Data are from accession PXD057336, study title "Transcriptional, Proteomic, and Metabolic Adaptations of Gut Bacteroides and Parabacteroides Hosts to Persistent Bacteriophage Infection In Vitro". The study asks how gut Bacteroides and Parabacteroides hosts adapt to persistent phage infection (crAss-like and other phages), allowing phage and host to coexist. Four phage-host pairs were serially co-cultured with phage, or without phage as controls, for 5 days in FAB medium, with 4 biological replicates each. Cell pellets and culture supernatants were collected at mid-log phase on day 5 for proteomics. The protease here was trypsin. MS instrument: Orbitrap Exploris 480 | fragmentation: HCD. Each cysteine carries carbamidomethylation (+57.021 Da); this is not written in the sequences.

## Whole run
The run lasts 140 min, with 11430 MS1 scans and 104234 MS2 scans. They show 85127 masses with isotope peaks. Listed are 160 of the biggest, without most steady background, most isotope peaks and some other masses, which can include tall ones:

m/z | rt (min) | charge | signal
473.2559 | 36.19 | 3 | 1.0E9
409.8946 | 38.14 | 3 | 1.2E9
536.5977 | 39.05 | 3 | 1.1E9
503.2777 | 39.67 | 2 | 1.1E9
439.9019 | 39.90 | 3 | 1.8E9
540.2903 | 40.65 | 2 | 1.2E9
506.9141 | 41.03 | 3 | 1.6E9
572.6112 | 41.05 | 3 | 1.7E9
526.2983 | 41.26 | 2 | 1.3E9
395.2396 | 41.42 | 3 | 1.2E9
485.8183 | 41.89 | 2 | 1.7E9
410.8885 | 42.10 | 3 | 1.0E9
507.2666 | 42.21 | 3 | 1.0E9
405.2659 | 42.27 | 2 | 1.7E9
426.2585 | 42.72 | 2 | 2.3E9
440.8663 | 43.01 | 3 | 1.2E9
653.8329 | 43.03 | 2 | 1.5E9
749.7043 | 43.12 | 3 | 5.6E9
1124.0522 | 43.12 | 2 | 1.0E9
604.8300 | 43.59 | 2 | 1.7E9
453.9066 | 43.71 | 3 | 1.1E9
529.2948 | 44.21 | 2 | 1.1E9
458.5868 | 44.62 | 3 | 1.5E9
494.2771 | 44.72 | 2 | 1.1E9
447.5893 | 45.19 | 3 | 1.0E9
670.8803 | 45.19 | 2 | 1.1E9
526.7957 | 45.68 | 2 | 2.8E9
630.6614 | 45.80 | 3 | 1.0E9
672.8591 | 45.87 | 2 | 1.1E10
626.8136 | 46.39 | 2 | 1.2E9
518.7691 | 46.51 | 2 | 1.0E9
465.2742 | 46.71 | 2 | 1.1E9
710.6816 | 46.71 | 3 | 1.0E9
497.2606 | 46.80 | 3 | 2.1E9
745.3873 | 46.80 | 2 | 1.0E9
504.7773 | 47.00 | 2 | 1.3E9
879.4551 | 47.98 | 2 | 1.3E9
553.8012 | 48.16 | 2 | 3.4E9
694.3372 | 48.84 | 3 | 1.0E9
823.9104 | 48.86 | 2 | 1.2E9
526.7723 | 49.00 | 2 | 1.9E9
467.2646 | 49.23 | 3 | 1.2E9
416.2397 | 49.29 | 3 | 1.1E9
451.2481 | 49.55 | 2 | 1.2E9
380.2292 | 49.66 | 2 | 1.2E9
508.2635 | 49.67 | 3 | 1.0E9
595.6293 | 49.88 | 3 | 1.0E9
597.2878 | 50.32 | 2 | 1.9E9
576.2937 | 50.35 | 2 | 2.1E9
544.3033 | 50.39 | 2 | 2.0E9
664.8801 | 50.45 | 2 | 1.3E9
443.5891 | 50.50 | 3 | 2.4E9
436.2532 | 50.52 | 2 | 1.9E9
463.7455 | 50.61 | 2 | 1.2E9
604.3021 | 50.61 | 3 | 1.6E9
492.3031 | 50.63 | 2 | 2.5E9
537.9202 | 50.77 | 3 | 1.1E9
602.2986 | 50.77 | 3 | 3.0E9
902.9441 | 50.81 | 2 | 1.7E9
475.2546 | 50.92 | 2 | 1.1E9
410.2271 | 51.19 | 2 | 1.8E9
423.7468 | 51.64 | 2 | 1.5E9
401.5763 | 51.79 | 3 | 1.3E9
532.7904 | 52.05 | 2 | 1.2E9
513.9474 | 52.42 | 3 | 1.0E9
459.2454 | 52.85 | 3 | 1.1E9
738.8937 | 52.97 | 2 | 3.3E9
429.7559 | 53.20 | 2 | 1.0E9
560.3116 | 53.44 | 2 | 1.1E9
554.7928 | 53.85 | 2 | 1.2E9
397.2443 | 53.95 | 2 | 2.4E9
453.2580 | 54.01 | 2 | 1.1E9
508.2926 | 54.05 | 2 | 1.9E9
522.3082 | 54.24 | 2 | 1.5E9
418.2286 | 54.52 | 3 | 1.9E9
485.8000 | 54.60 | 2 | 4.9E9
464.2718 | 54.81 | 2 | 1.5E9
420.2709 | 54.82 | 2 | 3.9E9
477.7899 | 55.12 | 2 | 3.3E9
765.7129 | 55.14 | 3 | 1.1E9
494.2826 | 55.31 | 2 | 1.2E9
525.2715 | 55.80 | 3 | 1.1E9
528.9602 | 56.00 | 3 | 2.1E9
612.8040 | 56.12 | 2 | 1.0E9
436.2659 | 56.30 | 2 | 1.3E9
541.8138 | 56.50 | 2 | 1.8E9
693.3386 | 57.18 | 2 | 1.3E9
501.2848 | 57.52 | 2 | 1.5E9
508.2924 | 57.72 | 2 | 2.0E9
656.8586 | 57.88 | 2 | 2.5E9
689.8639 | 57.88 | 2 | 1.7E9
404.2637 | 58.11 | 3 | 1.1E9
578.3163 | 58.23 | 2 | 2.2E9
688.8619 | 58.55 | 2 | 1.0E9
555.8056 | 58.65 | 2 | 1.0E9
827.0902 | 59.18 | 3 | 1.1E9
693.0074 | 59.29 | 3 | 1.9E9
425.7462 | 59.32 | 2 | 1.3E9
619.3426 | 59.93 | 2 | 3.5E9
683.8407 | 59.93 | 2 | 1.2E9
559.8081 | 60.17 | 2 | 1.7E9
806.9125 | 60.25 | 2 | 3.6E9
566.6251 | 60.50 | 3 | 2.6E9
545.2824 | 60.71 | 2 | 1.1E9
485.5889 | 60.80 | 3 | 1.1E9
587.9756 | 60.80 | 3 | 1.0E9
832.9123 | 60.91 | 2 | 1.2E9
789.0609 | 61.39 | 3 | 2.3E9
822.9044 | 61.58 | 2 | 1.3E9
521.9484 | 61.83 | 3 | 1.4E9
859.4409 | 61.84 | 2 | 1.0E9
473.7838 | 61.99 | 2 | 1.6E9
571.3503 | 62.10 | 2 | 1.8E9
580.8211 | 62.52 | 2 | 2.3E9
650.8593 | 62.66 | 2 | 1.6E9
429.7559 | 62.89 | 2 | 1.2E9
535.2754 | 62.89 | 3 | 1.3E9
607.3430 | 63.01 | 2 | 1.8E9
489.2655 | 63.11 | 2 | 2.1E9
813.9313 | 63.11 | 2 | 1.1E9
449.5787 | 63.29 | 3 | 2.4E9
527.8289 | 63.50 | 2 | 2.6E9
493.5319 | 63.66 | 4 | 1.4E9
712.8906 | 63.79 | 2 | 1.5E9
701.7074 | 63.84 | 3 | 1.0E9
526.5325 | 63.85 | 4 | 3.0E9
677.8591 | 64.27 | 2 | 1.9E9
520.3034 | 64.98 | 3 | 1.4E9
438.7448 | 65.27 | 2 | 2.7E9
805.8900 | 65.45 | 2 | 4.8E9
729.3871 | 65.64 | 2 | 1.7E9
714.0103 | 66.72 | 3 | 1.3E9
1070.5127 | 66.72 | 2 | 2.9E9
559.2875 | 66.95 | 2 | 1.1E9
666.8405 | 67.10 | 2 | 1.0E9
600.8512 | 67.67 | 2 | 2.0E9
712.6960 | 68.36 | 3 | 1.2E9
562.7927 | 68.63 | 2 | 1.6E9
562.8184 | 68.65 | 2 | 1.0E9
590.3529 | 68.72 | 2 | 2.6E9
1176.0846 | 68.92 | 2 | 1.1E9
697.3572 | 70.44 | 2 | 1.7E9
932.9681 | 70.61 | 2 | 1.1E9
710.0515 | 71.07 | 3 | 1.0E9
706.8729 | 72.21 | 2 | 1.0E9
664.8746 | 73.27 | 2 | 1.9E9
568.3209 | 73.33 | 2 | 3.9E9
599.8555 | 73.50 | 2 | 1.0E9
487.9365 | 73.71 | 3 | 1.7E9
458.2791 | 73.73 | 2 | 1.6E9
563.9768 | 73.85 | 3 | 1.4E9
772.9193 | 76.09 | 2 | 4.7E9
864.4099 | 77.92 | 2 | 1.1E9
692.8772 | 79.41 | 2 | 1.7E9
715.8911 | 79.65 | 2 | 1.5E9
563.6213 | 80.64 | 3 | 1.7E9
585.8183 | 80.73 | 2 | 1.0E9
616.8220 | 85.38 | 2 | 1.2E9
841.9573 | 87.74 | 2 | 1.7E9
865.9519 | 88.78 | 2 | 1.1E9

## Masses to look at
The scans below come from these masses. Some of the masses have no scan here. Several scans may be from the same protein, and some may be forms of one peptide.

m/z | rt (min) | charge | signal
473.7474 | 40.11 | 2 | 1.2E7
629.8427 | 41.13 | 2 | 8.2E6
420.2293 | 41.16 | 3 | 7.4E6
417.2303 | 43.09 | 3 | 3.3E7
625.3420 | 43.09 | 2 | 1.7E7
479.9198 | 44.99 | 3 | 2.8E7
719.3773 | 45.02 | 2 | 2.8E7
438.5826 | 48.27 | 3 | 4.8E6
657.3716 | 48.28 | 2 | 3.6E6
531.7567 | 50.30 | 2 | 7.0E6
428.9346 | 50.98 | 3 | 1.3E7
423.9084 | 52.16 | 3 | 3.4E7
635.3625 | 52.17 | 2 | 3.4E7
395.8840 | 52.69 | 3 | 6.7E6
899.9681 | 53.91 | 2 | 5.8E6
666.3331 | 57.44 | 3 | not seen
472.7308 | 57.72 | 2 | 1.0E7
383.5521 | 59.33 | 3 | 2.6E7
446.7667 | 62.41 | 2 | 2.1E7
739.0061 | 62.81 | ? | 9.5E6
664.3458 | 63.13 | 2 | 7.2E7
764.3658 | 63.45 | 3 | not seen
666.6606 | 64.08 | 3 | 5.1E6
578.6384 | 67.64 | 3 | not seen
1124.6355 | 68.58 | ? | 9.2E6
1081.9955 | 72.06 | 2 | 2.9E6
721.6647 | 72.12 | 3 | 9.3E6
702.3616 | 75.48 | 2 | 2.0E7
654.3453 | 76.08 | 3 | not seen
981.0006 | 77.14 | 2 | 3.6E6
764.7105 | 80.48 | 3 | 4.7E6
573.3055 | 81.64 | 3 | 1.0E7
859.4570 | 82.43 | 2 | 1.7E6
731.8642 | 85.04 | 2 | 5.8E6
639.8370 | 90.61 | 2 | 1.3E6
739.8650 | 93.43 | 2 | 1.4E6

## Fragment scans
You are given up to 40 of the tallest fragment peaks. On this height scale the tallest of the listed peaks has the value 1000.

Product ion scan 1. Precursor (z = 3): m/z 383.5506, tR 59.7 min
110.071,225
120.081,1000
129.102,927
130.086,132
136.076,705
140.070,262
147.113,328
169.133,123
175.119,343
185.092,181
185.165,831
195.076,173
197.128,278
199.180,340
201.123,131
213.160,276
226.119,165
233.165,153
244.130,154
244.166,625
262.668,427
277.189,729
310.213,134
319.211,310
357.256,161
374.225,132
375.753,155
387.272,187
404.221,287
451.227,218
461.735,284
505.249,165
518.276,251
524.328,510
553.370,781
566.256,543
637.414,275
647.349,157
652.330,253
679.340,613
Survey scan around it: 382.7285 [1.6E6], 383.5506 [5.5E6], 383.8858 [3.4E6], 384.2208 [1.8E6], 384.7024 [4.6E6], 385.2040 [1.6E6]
Identified fragments: {"175.119": "y1 +R", "451.227": "y3 +FE", "226.119": "y3^2+", "566.256": "y4 +D", "679.340": "y5 +I", "404.221": "y6^2+ +K", "461.735": "y7^2+ +D", "518.276": "y8^2+ +L", "199.180": "a2", "120.081": "imm F"}
Peptide: LLDKIDFER - fairly confident

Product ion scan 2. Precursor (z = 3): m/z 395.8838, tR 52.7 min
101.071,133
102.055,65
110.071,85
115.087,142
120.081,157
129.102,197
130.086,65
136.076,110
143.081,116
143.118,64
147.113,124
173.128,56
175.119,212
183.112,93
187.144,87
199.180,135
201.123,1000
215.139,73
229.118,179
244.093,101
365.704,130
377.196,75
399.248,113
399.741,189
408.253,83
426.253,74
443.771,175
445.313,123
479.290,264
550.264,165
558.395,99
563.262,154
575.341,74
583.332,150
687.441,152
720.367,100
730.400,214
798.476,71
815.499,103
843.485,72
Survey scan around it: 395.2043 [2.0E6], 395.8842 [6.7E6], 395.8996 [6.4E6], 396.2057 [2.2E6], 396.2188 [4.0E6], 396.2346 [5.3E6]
Identified fragments: {"175.119": "y1 +R", "583.332": "y5", "730.400": "y6 +F", "365.704": "y6^2+", "843.485": "y7 +I", "102.055": "imm E", "110.071": "imm H", "120.081": "imm F"}
Peptide: VNEIFGHTLR - fairly confident

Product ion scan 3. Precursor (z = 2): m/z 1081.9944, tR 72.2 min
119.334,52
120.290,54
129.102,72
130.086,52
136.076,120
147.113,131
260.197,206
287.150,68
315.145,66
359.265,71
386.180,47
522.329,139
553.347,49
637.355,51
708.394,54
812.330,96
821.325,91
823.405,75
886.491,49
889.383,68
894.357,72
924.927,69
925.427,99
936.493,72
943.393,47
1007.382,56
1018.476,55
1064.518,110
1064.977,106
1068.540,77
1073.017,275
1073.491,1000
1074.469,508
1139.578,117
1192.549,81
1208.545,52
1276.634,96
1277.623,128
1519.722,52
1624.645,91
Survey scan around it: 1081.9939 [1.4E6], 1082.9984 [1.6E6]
Identified fragments: {"147.113": "y1 +K", "260.197": "y2 +I", "359.265": "y3 +V", "522.329": "y4 +Y", "637.355": "y5 +D", "708.394": "y6 +A", "1068.540": "y9 +CSL", "1139.578": "y10 +A", "1276.634": "y11 +H", "1519.722": "y13 +NE", "924.927": "y16^2+ +AEE", "315.145": "b2 +QW", "386.180": "b3 +A", "129.102": "y1-18", "130.086": "y1-17", "1007.382": "b8-17", "1624.645": "b14-17", "812.330": "b14-18^2+", "894.357": "b15-17^2+", "943.393": "b16-18^2+", "287.150": "a2", "1073.491": "p-17^2+", "136.076": "imm Y", "925.427": "y16^2+ 13C"}
Peptide: QWAEENEHACSLADYVIK - confident

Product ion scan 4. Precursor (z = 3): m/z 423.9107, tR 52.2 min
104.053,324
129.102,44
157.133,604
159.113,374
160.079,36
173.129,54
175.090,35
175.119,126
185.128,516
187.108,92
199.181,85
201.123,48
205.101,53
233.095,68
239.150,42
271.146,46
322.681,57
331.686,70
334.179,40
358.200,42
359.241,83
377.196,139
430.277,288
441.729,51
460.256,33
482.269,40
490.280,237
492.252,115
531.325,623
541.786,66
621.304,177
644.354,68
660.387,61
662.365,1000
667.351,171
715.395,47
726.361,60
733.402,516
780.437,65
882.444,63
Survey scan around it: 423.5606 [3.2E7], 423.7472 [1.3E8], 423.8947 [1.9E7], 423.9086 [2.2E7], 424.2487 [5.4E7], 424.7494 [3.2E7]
Identified fragments: {"175.119": "y1 +R", "377.196": "y3 +AM", "490.280": "y4 +L", "660.387": "y6 +GL", "482.269": "b4", "667.351": "b6 +QG", "334.179": "b6^2+", "780.437": "b7 +L", "239.150": "b2-17", "104.053": "imm M"}
Peptide: VRPEQGLLAMR - fairly confident
Likely co-fragmented peptide: LAMTAAIR, 2+, precursor 423.75. Ions: b2 185.128, y3 359.241, y4 430.277, y5 531.325, y6 662.365, y7 733.402

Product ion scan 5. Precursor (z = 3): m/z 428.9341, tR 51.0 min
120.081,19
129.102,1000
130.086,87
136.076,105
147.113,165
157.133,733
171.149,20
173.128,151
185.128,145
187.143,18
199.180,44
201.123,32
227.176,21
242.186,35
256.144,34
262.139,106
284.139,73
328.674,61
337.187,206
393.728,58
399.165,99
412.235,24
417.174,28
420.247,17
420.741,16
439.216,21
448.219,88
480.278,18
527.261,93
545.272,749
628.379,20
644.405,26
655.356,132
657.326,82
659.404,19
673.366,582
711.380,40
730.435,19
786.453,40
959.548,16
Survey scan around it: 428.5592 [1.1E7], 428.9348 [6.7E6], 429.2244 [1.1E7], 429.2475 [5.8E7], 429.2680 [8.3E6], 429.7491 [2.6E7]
Identified fragments: {"147.113": "y1 +K", "730.435": "y6", "959.548": "y8 +TQ", "480.278": "y8^2+", "227.176": "b2 +IL", "129.102": "y1-18", "130.086": "y1-17", "199.180": "a2"}
Peptide: ILVTQVQDLKK - fairly confident

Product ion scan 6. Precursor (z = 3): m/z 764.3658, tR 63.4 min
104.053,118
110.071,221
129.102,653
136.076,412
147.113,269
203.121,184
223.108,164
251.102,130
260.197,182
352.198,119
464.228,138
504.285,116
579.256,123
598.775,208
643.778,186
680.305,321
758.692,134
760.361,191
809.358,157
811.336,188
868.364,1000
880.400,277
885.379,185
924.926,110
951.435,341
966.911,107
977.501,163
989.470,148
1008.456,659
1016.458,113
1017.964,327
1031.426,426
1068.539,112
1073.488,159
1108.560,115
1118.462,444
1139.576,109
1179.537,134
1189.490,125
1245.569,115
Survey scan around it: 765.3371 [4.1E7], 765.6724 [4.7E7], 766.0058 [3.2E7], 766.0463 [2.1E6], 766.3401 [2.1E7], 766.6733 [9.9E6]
Against scan 3, the neutral mass is about 128.10 Da heavier. Recurring here: that scan's y1, y2, y9, y10 and y16^2+.
Identified fragments: {"147.113": "y1 +K", "260.197": "y2 +I", "1068.539": "y9", "1139.576": "y10 +A", "760.361": "y13^2+ +NEH", "924.926": "y16^2+ +AEE", "1017.964": "y17^2+ +W", "885.379": "b15^2+", "966.911": "b16^2+ +Y", "129.102": "y1-18", "880.400": "y15-18^2+", "1073.488": "y18-17^2+", "758.692": "p-17^3+", "110.071": "imm H", "136.076": "imm Y"}
Peptide: KQWAEENEHACSLADYVIK - confident
Likely co-fragmented peptide: TLHPDNMAAGPASYGMTDTMGR, 3+, precursor 765.34. Ions: b3 352.198, y4 464.228, y5 579.256, y6 680.305, b7 809.358, y8 868.364, b9 951.435, b10 1008.456, y9 1031.426, y10 1118.462, y11 1189.490

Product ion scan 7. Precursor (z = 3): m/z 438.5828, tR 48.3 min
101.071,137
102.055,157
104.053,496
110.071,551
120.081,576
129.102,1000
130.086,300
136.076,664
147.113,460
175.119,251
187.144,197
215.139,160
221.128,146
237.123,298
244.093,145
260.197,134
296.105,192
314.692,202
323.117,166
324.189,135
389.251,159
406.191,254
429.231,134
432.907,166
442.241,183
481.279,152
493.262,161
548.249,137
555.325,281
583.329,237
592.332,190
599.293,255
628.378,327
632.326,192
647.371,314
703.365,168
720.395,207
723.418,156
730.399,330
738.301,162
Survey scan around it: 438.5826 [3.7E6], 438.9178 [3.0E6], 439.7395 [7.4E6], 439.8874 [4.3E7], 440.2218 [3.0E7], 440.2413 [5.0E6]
Against scan 2, this peptide measures about 128.10 Da heavier. Shared peaks include scan 2's y1, y5 and y6.
Identified fragments: {"175.119": "y1 +R", "389.251": "y3 +TL", "583.329": "y5 +GH", "730.399": "y6 +F", "432.907": "p-17^3+", "102.055": "imm E", "110.071": "imm H", "120.081": "imm F"}
Peptide: KVNEIFGHTLR - fairly confident

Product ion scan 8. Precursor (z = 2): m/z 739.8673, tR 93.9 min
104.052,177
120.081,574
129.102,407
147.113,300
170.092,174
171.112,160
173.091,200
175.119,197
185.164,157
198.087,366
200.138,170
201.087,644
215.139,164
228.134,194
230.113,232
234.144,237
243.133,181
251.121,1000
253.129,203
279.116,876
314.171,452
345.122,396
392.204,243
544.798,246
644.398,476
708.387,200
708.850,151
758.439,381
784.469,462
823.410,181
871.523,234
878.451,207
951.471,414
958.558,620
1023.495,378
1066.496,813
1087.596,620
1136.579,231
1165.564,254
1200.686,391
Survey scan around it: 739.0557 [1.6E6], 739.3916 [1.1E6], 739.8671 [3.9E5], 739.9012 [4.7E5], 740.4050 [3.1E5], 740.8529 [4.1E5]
Identified fragments: {"175.119": "y1 +R", "708.387": "y5", "823.410": "y6 +D", "951.471": "y8 +GA", "1066.496": "y9 +D", "1165.564": "y10 +V", "201.087": "b2 +AE", "314.171": "b3 +L", "173.091": "a2", "120.081": "imm F"}
Peptide: AELVDGADFLCIR - confident
Likely co-fragmented peptide: MFLESINPSLISK, 2+, precursor 739.90. Ions: y1 147.113, y2 234.144, b2 279.116, y6 644.398, y7 758.439, y8 871.523, y9 958.558, y10 1087.596, y11 1200.686

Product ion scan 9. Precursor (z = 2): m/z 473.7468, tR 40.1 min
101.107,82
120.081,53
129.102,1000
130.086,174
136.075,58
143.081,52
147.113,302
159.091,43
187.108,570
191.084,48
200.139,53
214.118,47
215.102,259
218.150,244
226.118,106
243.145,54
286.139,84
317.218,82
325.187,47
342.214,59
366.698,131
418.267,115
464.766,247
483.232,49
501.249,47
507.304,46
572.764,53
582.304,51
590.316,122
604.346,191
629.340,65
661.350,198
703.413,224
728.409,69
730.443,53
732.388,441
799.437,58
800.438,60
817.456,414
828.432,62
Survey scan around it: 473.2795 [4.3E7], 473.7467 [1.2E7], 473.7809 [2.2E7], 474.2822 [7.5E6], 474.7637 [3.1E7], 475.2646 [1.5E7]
Identified fragments: {"147.113": "y1 +K", "590.316": "y5", "661.350": "y6 +A", "732.388": "y7 +A", "366.698": "y7^2+", "215.102": "b2 +DV", "286.139": "b3 +A", "129.102": "y1-18", "130.086": "y1-17", "187.108": "a2", "214.118": "int AAA", "101.107": "imm K"}
Peptide: DVAAAEKDK - confident

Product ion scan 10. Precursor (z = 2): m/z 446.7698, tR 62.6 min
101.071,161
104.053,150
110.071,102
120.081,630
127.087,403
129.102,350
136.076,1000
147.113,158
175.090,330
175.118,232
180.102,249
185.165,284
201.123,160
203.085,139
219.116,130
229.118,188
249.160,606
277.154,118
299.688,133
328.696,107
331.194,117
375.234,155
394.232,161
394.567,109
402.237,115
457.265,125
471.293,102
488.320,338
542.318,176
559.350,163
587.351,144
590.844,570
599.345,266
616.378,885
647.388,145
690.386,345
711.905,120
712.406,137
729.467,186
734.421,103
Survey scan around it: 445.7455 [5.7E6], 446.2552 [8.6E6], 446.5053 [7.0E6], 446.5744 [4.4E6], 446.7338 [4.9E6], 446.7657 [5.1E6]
Identified fragments: {"175.118": "y1 +R", "375.234": "y3 +LS", "488.320": "y4 +L", "616.378": "y5 +Q", "729.467": "y6 +L", "277.154": "b2 +YL", "471.293": "y4-17", "599.345": "y5-17", "299.688": "y5-18^2+", "249.160": "a2", "101.071": "imm Q", "136.076": "imm Y"}
Peptide: YLQLLSR - fairly confident

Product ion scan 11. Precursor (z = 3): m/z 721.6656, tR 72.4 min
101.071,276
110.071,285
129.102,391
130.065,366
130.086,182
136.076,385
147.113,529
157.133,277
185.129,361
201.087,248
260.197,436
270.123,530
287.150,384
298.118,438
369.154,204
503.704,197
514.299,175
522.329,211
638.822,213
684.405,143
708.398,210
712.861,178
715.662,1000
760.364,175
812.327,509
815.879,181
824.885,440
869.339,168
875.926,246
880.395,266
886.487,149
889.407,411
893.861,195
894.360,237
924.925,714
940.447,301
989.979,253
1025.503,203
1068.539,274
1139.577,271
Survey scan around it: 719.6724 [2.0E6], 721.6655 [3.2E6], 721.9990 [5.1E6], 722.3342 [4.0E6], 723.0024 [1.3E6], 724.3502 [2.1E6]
The same neutral mass as scan 3, in a different charge state and at about the same time. Shared peaks include that scan's y1, y2, y4, y6, y9, y10 and y16^2+.
Identified fragments: {"147.113": "y1 +K", "260.197": "y2 +I", "522.329": "y4 +YV", "708.398": "y6 +AD", "1068.539": "y9 +CSL", "1139.577": "y10 +A", "638.822": "y11^2+ +H", "760.364": "y13^2+ +NE", "824.885": "y14^2+ +E", "889.407": "y15^2+ +E", "924.925": "y16^2+ +A", "129.102": "y1-18", "130.086": "y1-17", "815.879": "y14-18^2+", "880.395": "y15-18^2+", "298.118": "b2-17", "369.154": "b3-17", "869.339": "b7-18", "503.704": "b8-18^2+", "812.327": "b14-18^2+", "893.861": "b15-18^2+", "894.360": "b15-17^2+", "101.071": "a1", "287.150": "a2", "715.662": "p-18^3+", "157.133": "int LA-28", "185.129": "int LA", "201.087": "int AE", "110.071": "imm H", "136.076": "imm Y"}
Peptide: QWAEENEHACSLADYVIK - confident

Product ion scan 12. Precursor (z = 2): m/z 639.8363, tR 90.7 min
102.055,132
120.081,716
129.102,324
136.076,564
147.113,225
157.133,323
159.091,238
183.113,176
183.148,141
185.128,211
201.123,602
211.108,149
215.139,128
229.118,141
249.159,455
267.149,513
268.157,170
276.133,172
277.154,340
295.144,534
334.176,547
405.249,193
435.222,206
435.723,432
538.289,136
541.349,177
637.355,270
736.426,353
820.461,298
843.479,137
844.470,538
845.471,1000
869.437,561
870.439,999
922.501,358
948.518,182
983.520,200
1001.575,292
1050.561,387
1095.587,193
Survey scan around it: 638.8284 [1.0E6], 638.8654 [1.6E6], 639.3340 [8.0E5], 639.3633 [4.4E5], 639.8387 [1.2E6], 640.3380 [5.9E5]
Identified fragments: {"147.113": "y1 +K", "538.289": "y4 +DYI", "637.355": "y5 +V", "736.426": "y6 +V", "922.501": "y7 +W", "1050.561": "y9 +GA", "229.118": "b2 +EV", "129.102": "y1-18", "405.249": "y3-18", "211.108": "b2-18", "102.055": "a1", "201.123": "a2", "136.076": "imm Y", "159.091": "imm W"}
Peptide: EVGAWVVDYIK - fairly confident

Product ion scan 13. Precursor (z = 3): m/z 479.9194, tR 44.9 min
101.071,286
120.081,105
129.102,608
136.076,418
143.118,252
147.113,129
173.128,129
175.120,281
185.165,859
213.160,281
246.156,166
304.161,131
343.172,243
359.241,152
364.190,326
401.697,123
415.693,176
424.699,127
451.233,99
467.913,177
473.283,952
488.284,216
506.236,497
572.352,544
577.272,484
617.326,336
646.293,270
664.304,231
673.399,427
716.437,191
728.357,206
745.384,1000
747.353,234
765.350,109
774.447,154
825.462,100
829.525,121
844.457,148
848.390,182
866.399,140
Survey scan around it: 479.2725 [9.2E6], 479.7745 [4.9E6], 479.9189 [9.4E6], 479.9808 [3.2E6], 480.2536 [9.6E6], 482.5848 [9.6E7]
Identified fragments: {"175.120": "y1 +R", "246.156": "y2 +A", "359.241": "y3 +I", "473.283": "y4 +N", "572.352": "y5 +V", "673.399": "y6 +T", "774.447": "y7 +T", "343.172": "b3 +RAD", "506.236": "b4 +Y", "577.272": "b5 +A", "664.304": "b6 +S", "765.350": "b7 +T", "866.399": "b8 +T", "844.457": "y8-17", "646.293": "b6-18", "848.390": "b8-18", "424.699": "b8-18^2+", "136.076": "imm Y"}
Peptide: RADYASTTVNIAR - confident

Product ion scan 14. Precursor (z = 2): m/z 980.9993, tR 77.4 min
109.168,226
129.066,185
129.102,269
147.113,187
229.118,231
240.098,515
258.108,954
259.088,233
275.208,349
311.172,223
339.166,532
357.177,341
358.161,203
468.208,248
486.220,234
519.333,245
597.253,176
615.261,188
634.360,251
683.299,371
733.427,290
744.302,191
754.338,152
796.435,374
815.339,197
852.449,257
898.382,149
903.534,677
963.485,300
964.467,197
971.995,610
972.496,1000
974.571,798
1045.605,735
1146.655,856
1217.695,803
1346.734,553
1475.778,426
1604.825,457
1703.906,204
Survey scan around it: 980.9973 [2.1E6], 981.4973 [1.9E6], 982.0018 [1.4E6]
Identified fragments: {"147.113": "y1 +K", "275.208": "y2 +K", "519.333": "y4 +MI", "634.360": "y5 +D", "733.427": "y6 +V", "903.534": "y8 +GI", "974.571": "y9 +A", "1045.605": "y10 +A", "1146.655": "y11 +T", "1217.695": "y12 +A", "1346.734": "y13 +E", "1475.778": "y14 +E", "1604.825": "y15 +E", "852.449": "y16^2+ +V", "258.108": "b2 +EQ", "357.177": "b3 +V", "486.220": "b4 +E", "615.261": "b5 +E", "744.302": "b6 +E", "815.339": "b7 +A", "129.102": "y1-18", "240.098": "b2-18", "339.166": "b3-18", "468.208": "b4-18", "597.253": "b5-18", "898.382": "b8-18", "971.995": "p-18^2+", "129.066": "int AG", "229.118": "int VE", "358.161": "int VEE", "972.496": "p-18^2+ 13C"}
Peptide: EQVEEEATAAGIVDMIKK - confident

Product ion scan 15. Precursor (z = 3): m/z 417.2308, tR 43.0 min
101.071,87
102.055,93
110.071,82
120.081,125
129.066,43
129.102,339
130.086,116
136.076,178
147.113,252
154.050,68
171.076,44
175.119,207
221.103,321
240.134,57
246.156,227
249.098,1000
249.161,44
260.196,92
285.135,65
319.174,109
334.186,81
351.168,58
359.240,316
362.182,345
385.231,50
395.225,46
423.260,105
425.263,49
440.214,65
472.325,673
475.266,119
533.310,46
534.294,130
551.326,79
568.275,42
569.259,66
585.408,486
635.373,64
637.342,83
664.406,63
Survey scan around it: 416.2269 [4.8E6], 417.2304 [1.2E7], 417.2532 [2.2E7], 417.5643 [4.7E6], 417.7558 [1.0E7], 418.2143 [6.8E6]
Identified fragments: {"147.113": "y1 +K", "260.196": "y2 +I", "423.260": "y3 +Y", "664.406": "y5 +LQ", "129.102": "y1-18", "130.086": "y1-17", "533.310": "y4-18", "534.294": "y4-17", "240.134": "b2-17", "120.081": "b2-18^2+", "440.214": "b4-17", "568.275": "b5-18", "569.259": "b5-17", "285.135": "b5-17^2+", "101.071": "a1", "102.055": "imm E", "136.076": "imm Y"}
Peptide: QKEAELQYIK - confident

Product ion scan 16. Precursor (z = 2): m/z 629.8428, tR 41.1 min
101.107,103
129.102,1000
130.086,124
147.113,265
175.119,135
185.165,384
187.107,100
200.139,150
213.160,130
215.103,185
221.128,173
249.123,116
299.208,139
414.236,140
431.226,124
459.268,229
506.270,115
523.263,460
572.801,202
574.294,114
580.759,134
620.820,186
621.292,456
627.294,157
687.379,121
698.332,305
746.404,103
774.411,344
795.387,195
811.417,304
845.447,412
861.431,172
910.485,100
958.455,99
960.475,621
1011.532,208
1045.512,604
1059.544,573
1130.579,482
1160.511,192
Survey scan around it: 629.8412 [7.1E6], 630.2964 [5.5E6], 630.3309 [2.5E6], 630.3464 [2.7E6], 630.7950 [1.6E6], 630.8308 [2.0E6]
Identified fragments: {"175.119": "y1 +R", "459.268": "y4 +ANV", "574.294": "y5 +D", "687.379": "y6 +L", "774.411": "y7 +S", "845.447": "y8 +A", "960.475": "y9 +D", "1059.544": "y10 +V", "1130.579": "y11 +A", "200.139": "b2 +KA", "299.208": "b3 +V", "414.236": "b4 +D", "101.107": "a1"}
Peptide: KAVDASLDANVR - confident
Likely co-fragmented peptide: TFTVIAHNNSR, 2+, precursor 630.33. Ions: b2 249.123, y5 627.294, y6 698.332, y7 811.417, y8 910.485, y9 1011.532

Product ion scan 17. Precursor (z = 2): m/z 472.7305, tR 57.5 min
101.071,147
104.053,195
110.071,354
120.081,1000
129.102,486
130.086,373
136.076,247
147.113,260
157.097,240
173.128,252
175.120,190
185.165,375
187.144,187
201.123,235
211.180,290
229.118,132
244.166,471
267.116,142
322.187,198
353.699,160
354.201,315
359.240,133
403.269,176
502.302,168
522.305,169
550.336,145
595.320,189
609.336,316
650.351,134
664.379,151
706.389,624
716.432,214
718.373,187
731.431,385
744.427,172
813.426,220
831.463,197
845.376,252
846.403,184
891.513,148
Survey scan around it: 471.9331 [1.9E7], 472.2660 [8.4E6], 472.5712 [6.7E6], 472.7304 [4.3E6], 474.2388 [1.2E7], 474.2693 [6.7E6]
Identified fragments: {"147.113": "y1 +K", "845.376": "y7", "157.097": "b2 +VG", "130.086": "y1-17", "129.102": "a2", "104.053": "imm M", "120.081": "imm F", "136.076": "imm Y"}
Peptide: VGFEYAMK - fairly confident
Likely co-fragmented peptide: TTALHAIPSYAIR, 3+, precursor 471.93. Ions: y1 175.120, y3 359.240, y4 522.305, b6 595.320, y5 609.336, y6 706.389

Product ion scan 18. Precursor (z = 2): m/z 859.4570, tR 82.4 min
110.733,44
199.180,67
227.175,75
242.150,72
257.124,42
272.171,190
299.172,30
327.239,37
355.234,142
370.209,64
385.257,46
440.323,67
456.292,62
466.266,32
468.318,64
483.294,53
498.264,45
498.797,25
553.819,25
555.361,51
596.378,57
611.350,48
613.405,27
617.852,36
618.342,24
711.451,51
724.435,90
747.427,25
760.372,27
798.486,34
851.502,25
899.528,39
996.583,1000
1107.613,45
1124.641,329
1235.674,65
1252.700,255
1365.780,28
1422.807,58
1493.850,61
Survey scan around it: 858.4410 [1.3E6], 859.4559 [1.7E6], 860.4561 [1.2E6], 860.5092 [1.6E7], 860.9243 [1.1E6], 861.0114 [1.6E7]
Identified fragments: none made
Peptide: VSEMIDKLVDVAAAEK - tentative

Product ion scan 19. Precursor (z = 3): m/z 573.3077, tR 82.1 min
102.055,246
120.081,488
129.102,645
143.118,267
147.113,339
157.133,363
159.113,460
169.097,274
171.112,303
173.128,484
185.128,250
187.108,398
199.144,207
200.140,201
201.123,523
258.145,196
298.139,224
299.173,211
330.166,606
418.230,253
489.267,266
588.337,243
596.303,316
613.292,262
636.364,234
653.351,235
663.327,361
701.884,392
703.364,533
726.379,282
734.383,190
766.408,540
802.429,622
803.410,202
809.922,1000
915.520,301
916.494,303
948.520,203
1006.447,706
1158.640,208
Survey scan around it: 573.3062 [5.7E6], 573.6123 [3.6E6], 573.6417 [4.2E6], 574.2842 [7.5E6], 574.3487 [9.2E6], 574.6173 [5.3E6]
Identified fragments: {"147.113": "y1 +K", "418.230": "y4 +AAE", "489.267": "y5 +A", "588.337": "y6 +V", "703.364": "y7 +D", "802.429": "y8 +V", "915.520": "y9 +L", "1158.640": "y11 +DK", "636.364": "y12^2+ +I", "701.884": "y13^2+ +M", "766.408": "y14^2+ +E", "809.922": "y15^2+ +S", "187.108": "b2 +VS", "129.102": "y1-18", "258.145": "y2-18", "330.166": "y3-17", "169.097": "b2-18", "298.139": "b3-18", "159.113": "a2", "143.118": "int VA-28", "171.112": "int VA", "102.055": "imm E"}
Peptide: VSEMIDKLVDVAAAEK - confident

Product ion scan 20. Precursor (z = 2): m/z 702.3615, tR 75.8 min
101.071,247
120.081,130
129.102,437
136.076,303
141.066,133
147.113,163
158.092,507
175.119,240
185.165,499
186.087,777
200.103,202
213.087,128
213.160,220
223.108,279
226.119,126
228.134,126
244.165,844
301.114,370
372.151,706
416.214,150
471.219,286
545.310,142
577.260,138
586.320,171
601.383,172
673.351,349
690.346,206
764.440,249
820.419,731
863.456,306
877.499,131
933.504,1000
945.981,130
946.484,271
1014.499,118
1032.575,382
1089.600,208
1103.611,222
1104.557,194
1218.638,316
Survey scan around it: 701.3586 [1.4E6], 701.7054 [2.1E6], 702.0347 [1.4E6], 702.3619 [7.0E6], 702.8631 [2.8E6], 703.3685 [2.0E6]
Identified fragments: {"147.113": "y1 +K", "244.165": "y2 +P", "416.214": "y4 +GD", "586.320": "y6 +AV", "673.351": "y7 +S", "820.419": "y8 +F", "933.504": "y9 +L", "1032.575": "y10 +V", "1103.611": "y11 +A", "1218.638": "y12 +D", "186.087": "b2 +NA", "301.114": "b3 +D", "372.151": "b4 +A", "471.219": "b5 +V", "129.102": "y1-18", "158.092": "a2", "185.165": "int VL-28", "213.087": "int DP", "213.160": "int VL", "228.134": "int AVG", "120.081": "imm F"}
Peptide: NADAVLFSAVGDPK - confident

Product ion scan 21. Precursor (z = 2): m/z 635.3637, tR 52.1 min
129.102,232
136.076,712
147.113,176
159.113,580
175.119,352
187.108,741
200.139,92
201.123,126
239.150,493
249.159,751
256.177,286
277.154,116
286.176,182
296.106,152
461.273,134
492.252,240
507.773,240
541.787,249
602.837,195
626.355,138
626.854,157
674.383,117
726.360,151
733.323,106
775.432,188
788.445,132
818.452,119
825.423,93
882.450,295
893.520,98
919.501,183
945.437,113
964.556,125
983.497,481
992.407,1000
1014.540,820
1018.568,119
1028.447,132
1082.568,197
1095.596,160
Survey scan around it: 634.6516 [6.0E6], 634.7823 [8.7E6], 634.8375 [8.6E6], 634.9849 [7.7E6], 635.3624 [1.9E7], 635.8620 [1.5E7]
Identified fragments: {"175.119": "y1 +R", "788.445": "y7", "1014.540": "y9 +PE", "507.773": "y9^2+", "256.177": "b2 +VR", "893.520": "b8", "964.556": "b9 +A", "1095.596": "b10 +M", "239.150": "b2-17", "626.355": "p-18^2+", "626.854": "p-18^2+ 13C"}
Peptide: VRPEQGLLAMR - fairly confident
Likely co-fragmented peptide: SVVTGVEM[+15.9949]FRK, 2+, precursor 634.84. Ions: y1 147.113, b2 187.108, b3 286.176, y5 726.360, y6 825.423, y7 882.450, y8 983.497, y9 1082.568

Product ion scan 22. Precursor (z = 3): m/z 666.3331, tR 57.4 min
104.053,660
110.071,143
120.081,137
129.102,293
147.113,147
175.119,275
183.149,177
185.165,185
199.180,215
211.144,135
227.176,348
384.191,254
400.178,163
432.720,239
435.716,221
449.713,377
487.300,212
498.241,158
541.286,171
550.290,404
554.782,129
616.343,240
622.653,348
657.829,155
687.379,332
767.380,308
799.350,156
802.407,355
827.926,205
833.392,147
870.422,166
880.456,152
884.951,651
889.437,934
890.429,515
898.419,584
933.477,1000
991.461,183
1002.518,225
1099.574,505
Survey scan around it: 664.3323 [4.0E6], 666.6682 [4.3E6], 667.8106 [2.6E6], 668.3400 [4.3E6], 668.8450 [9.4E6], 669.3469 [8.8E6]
Identified fragments: {"175.119": "y1 +R", "487.300": "y4 +QAI", "616.343": "y5 +E", "687.379": "y6 +A", "802.407": "y7 +D", "889.437": "y8 +S", "1002.518": "y9 +L", "1099.574": "y10 +P", "550.290": "y10^2+", "827.926": "y15^2+", "884.951": "y16^2+ +N", "933.477": "y17^2+ +P", "622.653": "y17^3+", "799.350": "b7", "400.178": "b7^2+", "898.419": "b8 +V", "449.713": "b8^2+", "498.241": "b9^2+ +P", "554.782": "b10^2+ +L", "541.286": "y10-18^2+", "870.422": "a8", "183.149": "int PL-28", "211.144": "int PL", "104.053": "imm M"}
Peptide: MPNGNREVPLSDAEQAIR - confident

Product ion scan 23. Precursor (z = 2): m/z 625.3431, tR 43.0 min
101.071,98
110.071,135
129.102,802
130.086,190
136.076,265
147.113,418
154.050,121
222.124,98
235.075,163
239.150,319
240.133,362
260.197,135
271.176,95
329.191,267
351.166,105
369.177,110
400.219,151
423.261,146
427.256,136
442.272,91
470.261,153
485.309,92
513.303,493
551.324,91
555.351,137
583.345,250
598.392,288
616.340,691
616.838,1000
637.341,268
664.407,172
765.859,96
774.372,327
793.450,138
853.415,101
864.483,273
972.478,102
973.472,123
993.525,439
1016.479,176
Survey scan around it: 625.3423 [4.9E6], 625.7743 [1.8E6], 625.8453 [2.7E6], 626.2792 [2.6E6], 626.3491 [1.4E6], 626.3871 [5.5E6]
Same neutral mass as scan 15, at another charge and at about the same time. Shared peaks include scan 15's y1, y2, y3 and y5.
Identified fragments: {"147.113": "y1 +K", "260.197": "y2 +I", "423.261": "y3 +Y", "551.324": "y4 +Q", "664.407": "y5 +L", "793.450": "y6 +E", "864.483": "y7 +A", "993.525": "y8 +E", "129.102": "y1-18", "130.086": "y1-17", "239.150": "b2-18", "240.133": "b2-17", "369.177": "b3-17", "972.478": "b8-18", "973.472": "b8-17", "101.071": "a1", "616.340": "p-18^2+", "616.838": "p-17^2+", "136.076": "imm Y"}
Peptide: QKEAELQYIK - confident

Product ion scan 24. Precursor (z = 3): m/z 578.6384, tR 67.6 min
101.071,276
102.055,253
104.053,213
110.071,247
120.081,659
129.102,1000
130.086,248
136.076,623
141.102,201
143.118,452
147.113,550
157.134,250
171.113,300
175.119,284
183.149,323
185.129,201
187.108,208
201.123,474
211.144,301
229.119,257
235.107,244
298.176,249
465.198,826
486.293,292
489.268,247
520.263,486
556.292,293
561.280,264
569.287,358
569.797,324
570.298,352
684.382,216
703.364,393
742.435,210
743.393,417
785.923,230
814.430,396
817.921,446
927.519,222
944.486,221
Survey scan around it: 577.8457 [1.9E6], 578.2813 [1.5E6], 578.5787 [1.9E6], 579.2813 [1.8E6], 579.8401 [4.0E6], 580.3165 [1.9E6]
Against scan 19, the neutral mass is about 15.99 Da heavier. The peaks in common include that scan's b2, y1, y5 and y7. Shifted by that mass, divided by the ion's charge: that scan's y15^2+ to 817.921.
Identified fragments: {"147.113": "y1 +K", "489.268": "y5", "703.364": "y7 +DV", "817.921": "y15^2+", "187.108": "b2 +VS", "129.102": "y1-18", "130.086": "y1-17", "785.923": "y15-64^2+", "102.055": "imm E", "104.053": "imm M"}
Peptide: VSEM[+15.9949]IDKLVDVAAAEK - fairly confident

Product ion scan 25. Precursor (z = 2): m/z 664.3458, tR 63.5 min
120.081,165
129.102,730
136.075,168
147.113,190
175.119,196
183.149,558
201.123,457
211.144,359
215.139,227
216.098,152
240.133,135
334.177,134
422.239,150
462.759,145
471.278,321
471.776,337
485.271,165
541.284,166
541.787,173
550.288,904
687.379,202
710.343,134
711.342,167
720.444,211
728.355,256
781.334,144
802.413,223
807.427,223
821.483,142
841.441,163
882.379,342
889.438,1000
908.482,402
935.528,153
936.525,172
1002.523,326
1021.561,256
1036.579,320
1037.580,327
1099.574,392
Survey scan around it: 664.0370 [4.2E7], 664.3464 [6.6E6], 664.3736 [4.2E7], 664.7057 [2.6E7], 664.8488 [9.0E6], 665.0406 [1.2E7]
Against scan 22, this peptide measures about 669.30 Da lighter. Recurring here: scan 22's y1, y6, y7, y8, y9, y10 and y10^2+.
Identified fragments: {"175.119": "y1 +R", "687.379": "y6", "802.413": "y7 +D", "889.438": "y8 +S", "1002.523": "y9 +L", "1099.574": "y10 +P", "550.288": "y10^2+", "541.284": "y10-18^2+", "201.123": "a2", "541.787": "y10-18^2+ 13C"}
Peptide: EVPLSDAEQAIR - confident
Likely co-fragmented peptide: ELKDQNILTNTGLFQKK, 3+, precursor 664.04. Ions: y1 147.113, y6 720.444, b6 728.355, y7 821.483, b7 841.441, y8 935.528, y9 1036.579

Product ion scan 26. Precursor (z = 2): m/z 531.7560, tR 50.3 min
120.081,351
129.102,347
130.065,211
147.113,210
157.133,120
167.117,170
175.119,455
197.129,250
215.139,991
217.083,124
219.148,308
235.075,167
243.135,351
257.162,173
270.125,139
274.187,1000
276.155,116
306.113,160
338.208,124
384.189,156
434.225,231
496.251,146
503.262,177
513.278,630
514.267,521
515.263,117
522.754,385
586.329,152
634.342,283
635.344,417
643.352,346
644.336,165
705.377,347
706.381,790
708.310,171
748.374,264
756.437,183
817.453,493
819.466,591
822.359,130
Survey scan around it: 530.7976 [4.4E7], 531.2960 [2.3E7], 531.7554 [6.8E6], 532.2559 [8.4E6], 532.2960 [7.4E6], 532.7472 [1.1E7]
Identified fragments: {"147.113": "y1 +K", "276.155": "y2 +E", "748.374": "y6", "129.102": "y1-18", "522.754": "p-18^2+"}
Peptide: QWTEELEK - fairly confident
Likely co-fragmented peptide: M[+15.9949]SALGPGGLSR, 2+, precursor 531.27. Ions: y1 175.119, b2 235.075, b3 306.113, y6 586.329, y7 643.352, y8 756.437

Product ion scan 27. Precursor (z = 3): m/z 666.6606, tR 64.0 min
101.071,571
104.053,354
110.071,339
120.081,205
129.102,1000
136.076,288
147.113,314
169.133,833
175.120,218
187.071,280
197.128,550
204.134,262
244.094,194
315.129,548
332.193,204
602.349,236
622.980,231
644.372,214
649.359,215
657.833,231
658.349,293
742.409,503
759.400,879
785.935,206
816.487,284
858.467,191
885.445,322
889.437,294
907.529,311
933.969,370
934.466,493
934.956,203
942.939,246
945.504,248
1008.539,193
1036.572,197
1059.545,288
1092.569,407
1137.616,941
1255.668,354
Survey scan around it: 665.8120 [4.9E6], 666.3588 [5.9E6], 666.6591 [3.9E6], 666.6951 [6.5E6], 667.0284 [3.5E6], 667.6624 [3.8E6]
Identified fragments: {"175.120": "y1 +R", "889.437": "y8", "742.409": "y13^2+", "885.445": "y16^2+ +N[+0.9840]GN", "933.969": "y17^2+ +P", "622.980": "y17^3+", "101.071": "imm Q", "104.053": "imm M", "934.466": "y17^2+ 13C"}
Peptide: MPN[+0.9840]GNREVPLSDAEQAIR - tentative; MPNGN[+0.9840]REVPLSDAEQAIR - doubtful

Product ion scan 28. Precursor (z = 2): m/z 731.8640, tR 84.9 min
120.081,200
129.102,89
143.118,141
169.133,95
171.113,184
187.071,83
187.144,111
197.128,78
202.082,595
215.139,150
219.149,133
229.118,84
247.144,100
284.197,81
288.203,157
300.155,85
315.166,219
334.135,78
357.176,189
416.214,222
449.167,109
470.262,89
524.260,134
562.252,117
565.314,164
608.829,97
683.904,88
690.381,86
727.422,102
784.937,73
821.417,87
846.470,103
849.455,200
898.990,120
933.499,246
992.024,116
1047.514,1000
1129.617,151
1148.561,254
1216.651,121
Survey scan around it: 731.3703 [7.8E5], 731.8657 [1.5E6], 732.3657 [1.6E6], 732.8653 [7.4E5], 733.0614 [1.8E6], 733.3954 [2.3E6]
Identified fragments: {"288.203": "y2 +LR", "821.417": "y7", "1047.514": "y9 +PE", "524.260": "y9^2+", "1148.561": "y10 +T", "202.082": "b2 +SN", "315.166": "b3 +I", "416.214": "b4 +T", "187.144": "int IT-28", "197.128": "int IT-18", "215.139": "int IT", "229.118": "int DL"}
Peptide: SNITPESIMSDLR - fairly confident
Likely co-fragmented peptide: FVSPVSGVVTSVER, 2+, precursor 731.90. Ions: b2 247.144, y6 690.381, y8 846.470, y9 933.499, y11 1129.617, y12 1216.651

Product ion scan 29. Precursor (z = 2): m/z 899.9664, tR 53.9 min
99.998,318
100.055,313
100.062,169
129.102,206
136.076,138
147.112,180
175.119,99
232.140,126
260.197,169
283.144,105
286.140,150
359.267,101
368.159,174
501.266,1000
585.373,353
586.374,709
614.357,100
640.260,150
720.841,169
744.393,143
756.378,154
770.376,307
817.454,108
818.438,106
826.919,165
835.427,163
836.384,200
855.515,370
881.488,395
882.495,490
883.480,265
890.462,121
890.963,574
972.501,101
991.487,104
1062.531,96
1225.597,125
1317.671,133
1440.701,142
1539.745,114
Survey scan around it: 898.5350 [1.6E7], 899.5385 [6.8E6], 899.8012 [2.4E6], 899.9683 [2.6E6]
Identified fragments: {"147.112": "y1 +K", "260.197": "y2 +L", "359.267": "y3 +V", "991.487": "b8", "1062.531": "b9 +A", "1225.597": "b10 +Y", "1440.701": "b12 +SQ", "720.841": "b12^2+", "1539.745": "b13 +V", "770.376": "b13^2+", "826.919": "b14^2+ +L", "129.102": "y1-18", "890.963": "p-18^2+", "136.076": "imm Y"}
Peptide: EAYRDKVEAYSQVLK - fairly confident

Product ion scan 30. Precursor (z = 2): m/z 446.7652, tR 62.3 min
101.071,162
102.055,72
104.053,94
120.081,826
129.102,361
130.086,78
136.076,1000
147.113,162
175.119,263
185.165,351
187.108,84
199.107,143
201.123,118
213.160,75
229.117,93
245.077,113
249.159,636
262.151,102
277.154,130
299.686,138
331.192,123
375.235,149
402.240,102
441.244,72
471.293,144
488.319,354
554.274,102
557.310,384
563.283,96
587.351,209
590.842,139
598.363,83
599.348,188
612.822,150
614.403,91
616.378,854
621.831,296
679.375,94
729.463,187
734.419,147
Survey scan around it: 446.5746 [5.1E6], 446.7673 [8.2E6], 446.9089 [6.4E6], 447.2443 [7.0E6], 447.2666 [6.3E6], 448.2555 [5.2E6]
Same precursor as scan 10 and at about the same time. The peaks in common include scan 10's b2, y1, y3, y4, y5 and y6.
Identified fragments: {"175.119": "y1 +R", "262.151": "y2 +S", "375.235": "y3 +L", "488.319": "y4 +L", "616.378": "y5 +Q", "729.463": "y6 +L", "277.154": "b2 +YL", "471.293": "y4-17", "598.363": "y5-18", "599.348": "y5-17", "299.686": "y5-18^2+", "249.159": "a2", "201.123": "int LS", "101.071": "imm Q", "136.076": "imm Y"}
Peptide: YLQLLSR - confident

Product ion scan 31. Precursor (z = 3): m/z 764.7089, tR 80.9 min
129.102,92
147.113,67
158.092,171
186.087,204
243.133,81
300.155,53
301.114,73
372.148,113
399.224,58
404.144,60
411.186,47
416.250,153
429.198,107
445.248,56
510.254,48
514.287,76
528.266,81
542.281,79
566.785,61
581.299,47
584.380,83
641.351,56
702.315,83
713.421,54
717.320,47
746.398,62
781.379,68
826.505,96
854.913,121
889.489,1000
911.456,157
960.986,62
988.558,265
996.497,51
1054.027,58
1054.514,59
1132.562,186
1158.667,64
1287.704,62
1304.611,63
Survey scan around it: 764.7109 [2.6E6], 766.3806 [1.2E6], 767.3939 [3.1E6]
Relative to scan 20, this peptide measures about 888.40 Da heavier. Recurring here: that scan's b2, b3, b4 and y1. Shifted by that mass: scan 20's y2 to 1132.562 (y10 here), y4 to 1304.611 (y12 here).
Identified fragments: {"147.113": "y1 +K", "416.250": "y4 +PTA", "1132.562": "y10", "566.785": "y10^2+", "1304.611": "y12 +GD", "781.379": "y15^2+ +SAV", "854.913": "y16^2+ +F", "911.456": "y17^2+ +L", "960.986": "y18^2+ +V", "996.497": "y19^2+ +A", "1054.027": "y20^2+ +D", "186.087": "b2 +NA", "301.114": "b3 +D", "372.148": "b4 +A", "129.102": "y1-18", "399.224": "y4-17", "158.092": "a2", "717.320": "int PKFDND"}
Peptide: NADAVLFSAVGDPKFDNDPTAK - fairly confident

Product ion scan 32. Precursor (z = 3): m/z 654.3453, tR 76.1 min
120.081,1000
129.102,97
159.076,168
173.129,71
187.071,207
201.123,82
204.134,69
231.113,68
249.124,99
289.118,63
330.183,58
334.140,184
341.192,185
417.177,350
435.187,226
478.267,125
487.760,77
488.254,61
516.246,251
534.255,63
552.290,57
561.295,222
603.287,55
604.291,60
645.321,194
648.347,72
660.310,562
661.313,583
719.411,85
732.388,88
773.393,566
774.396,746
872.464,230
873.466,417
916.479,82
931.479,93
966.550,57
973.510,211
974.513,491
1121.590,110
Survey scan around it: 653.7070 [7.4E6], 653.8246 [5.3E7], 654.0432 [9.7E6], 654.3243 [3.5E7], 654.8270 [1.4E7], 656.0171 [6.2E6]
Identified fragments: {"732.388": "y7", "931.479": "y17^2+", "916.479": "b8", "129.102": "y1-18", "648.347": "p-18^3+"}
Peptide: VSEMIDKLVDVAAAEKDK - tentative
Likely co-fragmented peptide: DAFTVLGFDHGK, 2+, precursor 653.82. Ions: b2 187.071, y2 204.134, b3 334.140, y3 341.192, b4 435.187, b5 534.255, y5 603.287, y6 660.310, y7 773.393, y8 872.464, y9 973.510

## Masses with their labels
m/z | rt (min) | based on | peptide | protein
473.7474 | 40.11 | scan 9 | DVAAAEKDK | Ferritin (A0A412PB39)
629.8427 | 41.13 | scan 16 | KAVDASLDANVR | leuB
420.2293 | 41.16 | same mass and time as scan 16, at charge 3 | KAVDASLDANVR | leuB
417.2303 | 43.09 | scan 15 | QKEAELQYIK | Outer membrane efflux protein (A0A139LTU7)
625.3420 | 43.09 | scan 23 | QKEAELQYIK | Outer membrane efflux protein (A0A139LTU7)
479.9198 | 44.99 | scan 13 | RADYASTTVNIAR | Outer membrane efflux protein (A0A139LTU7)
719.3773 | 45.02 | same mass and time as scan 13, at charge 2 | RADYASTTVNIAR | Outer membrane efflux protein (A0A139LTU7)
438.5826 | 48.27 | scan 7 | KVNEIFGHTLR | fbp
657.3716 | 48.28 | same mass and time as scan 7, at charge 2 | KVNEIFGHTLR | fbp
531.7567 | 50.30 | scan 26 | QWTEELEK | Alpha/beta hydrolase (A0A412Y4K5)
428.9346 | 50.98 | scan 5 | ILVTQVQDLKK | fbp
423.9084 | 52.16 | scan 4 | VRPEQGLLAMR | leuB
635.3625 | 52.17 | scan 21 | VRPEQGLLAMR | leuB
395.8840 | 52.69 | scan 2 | VNEIFGHTLR | fbp
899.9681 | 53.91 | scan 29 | EAYRDKVEAYSQVLK | Outer membrane efflux protein (A0A139LTU7)
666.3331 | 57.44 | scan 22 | MPNGNREVPLSDAEQAIR | Alpha/beta hydrolase (A0A412Y4K5)
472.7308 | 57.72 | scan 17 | VGFEYAMK | leuB
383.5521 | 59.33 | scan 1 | LLDKIDFER | fbp
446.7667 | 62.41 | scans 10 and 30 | YLQLLSR | fbp
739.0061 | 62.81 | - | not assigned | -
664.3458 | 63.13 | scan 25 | EVPLSDAEQAIR | Alpha/beta hydrolase (A0A412Y4K5)
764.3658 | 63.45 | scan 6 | KQWAEENEHACSLADYVIK | Ferritin (A0A412PB39)
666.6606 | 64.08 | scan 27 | MPN[+0.9840]GNREVPLSDAEQAIR (only a guess) | Alpha/beta hydrolase (A0A412Y4K5), if the peptide is right
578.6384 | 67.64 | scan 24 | VSEM[+15.9949]IDKLVDVAAAEK | Ferritin (A0A412PB39)
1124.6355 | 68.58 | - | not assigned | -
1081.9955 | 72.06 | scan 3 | QWAEENEHACSLADYVIK | Ferritin (A0A412PB39)
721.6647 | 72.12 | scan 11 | QWAEENEHACSLADYVIK | Ferritin (A0A412PB39)
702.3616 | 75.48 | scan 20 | NADAVLFSAVGDPK | leuB
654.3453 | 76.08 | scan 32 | VSEMIDKLVDVAAAEKDK (uncertain) | Ferritin (A0A412PB39), if the peptide is right
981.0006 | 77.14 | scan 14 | EQVEEEATAAGIVDMIKK | Ferritin (A0A412PB39)
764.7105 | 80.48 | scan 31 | NADAVLFSAVGDPKFDNDPTAK | leuB
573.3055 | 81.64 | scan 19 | VSEMIDKLVDVAAAEK | Ferritin (A0A412PB39)
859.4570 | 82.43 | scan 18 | VSEMIDKLVDVAAAEK (uncertain) | Ferritin (A0A412PB39), if the peptide is right
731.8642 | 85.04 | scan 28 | SNITPESIMSDLR | fbp
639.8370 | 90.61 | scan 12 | EVGAWVVDYIK | leuB
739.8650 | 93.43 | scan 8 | AELVDGADFLCIR | leuB

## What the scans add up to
- Scans 1, 2, 5, 7, 10, 28 and 30: 6 peptides of Fructose-1,6-bisphosphatase class 3 (fbp, A0AB37MBZ8, Bacteroides intestinalis). These scans cover residues 2-21, 74-84, 342-350 and 637-647 of its 660 residues.
- Scans 3, 6, 9, 11, 14, 19 and 24: 5 peptides of Ferritin (DWX27_07685, A0A412PB39, Bacteroides intestinalis). These scans cover residues 45-63, 97-114 and 126-143 of its 159 residues. Scans 18 and 32 may belong here too.
- Scans 4, 8, 12, 16, 17, 20, 21 and 31: 7 peptides of 3-isopropylmalate dehydrogenase (leuB, A0AAQ0LMT9, Bacteroides intestinalis). These scans cover residues 65-97, 123-135, 170-177, 314-325 and 341-351 of its 353 residues.
- Scans 13, 15, 23 and 29: 3 peptides of Outer membrane efflux protein (HMPREF2531_00479, A0A139LTU7, Bacteroides intestinalis). These scans cover residues 27-41, 190-199 and 248-260 of its 423 residues.
- Scans 22, 25 and 26: 3 peptides of Alpha/beta hydrolase (DWW10_13765, A0A412Y4K5, Bacteroides intestinalis). These scans cover residues 108-125 and 271-278 of its 290 residues. Scan 27 may belong here too.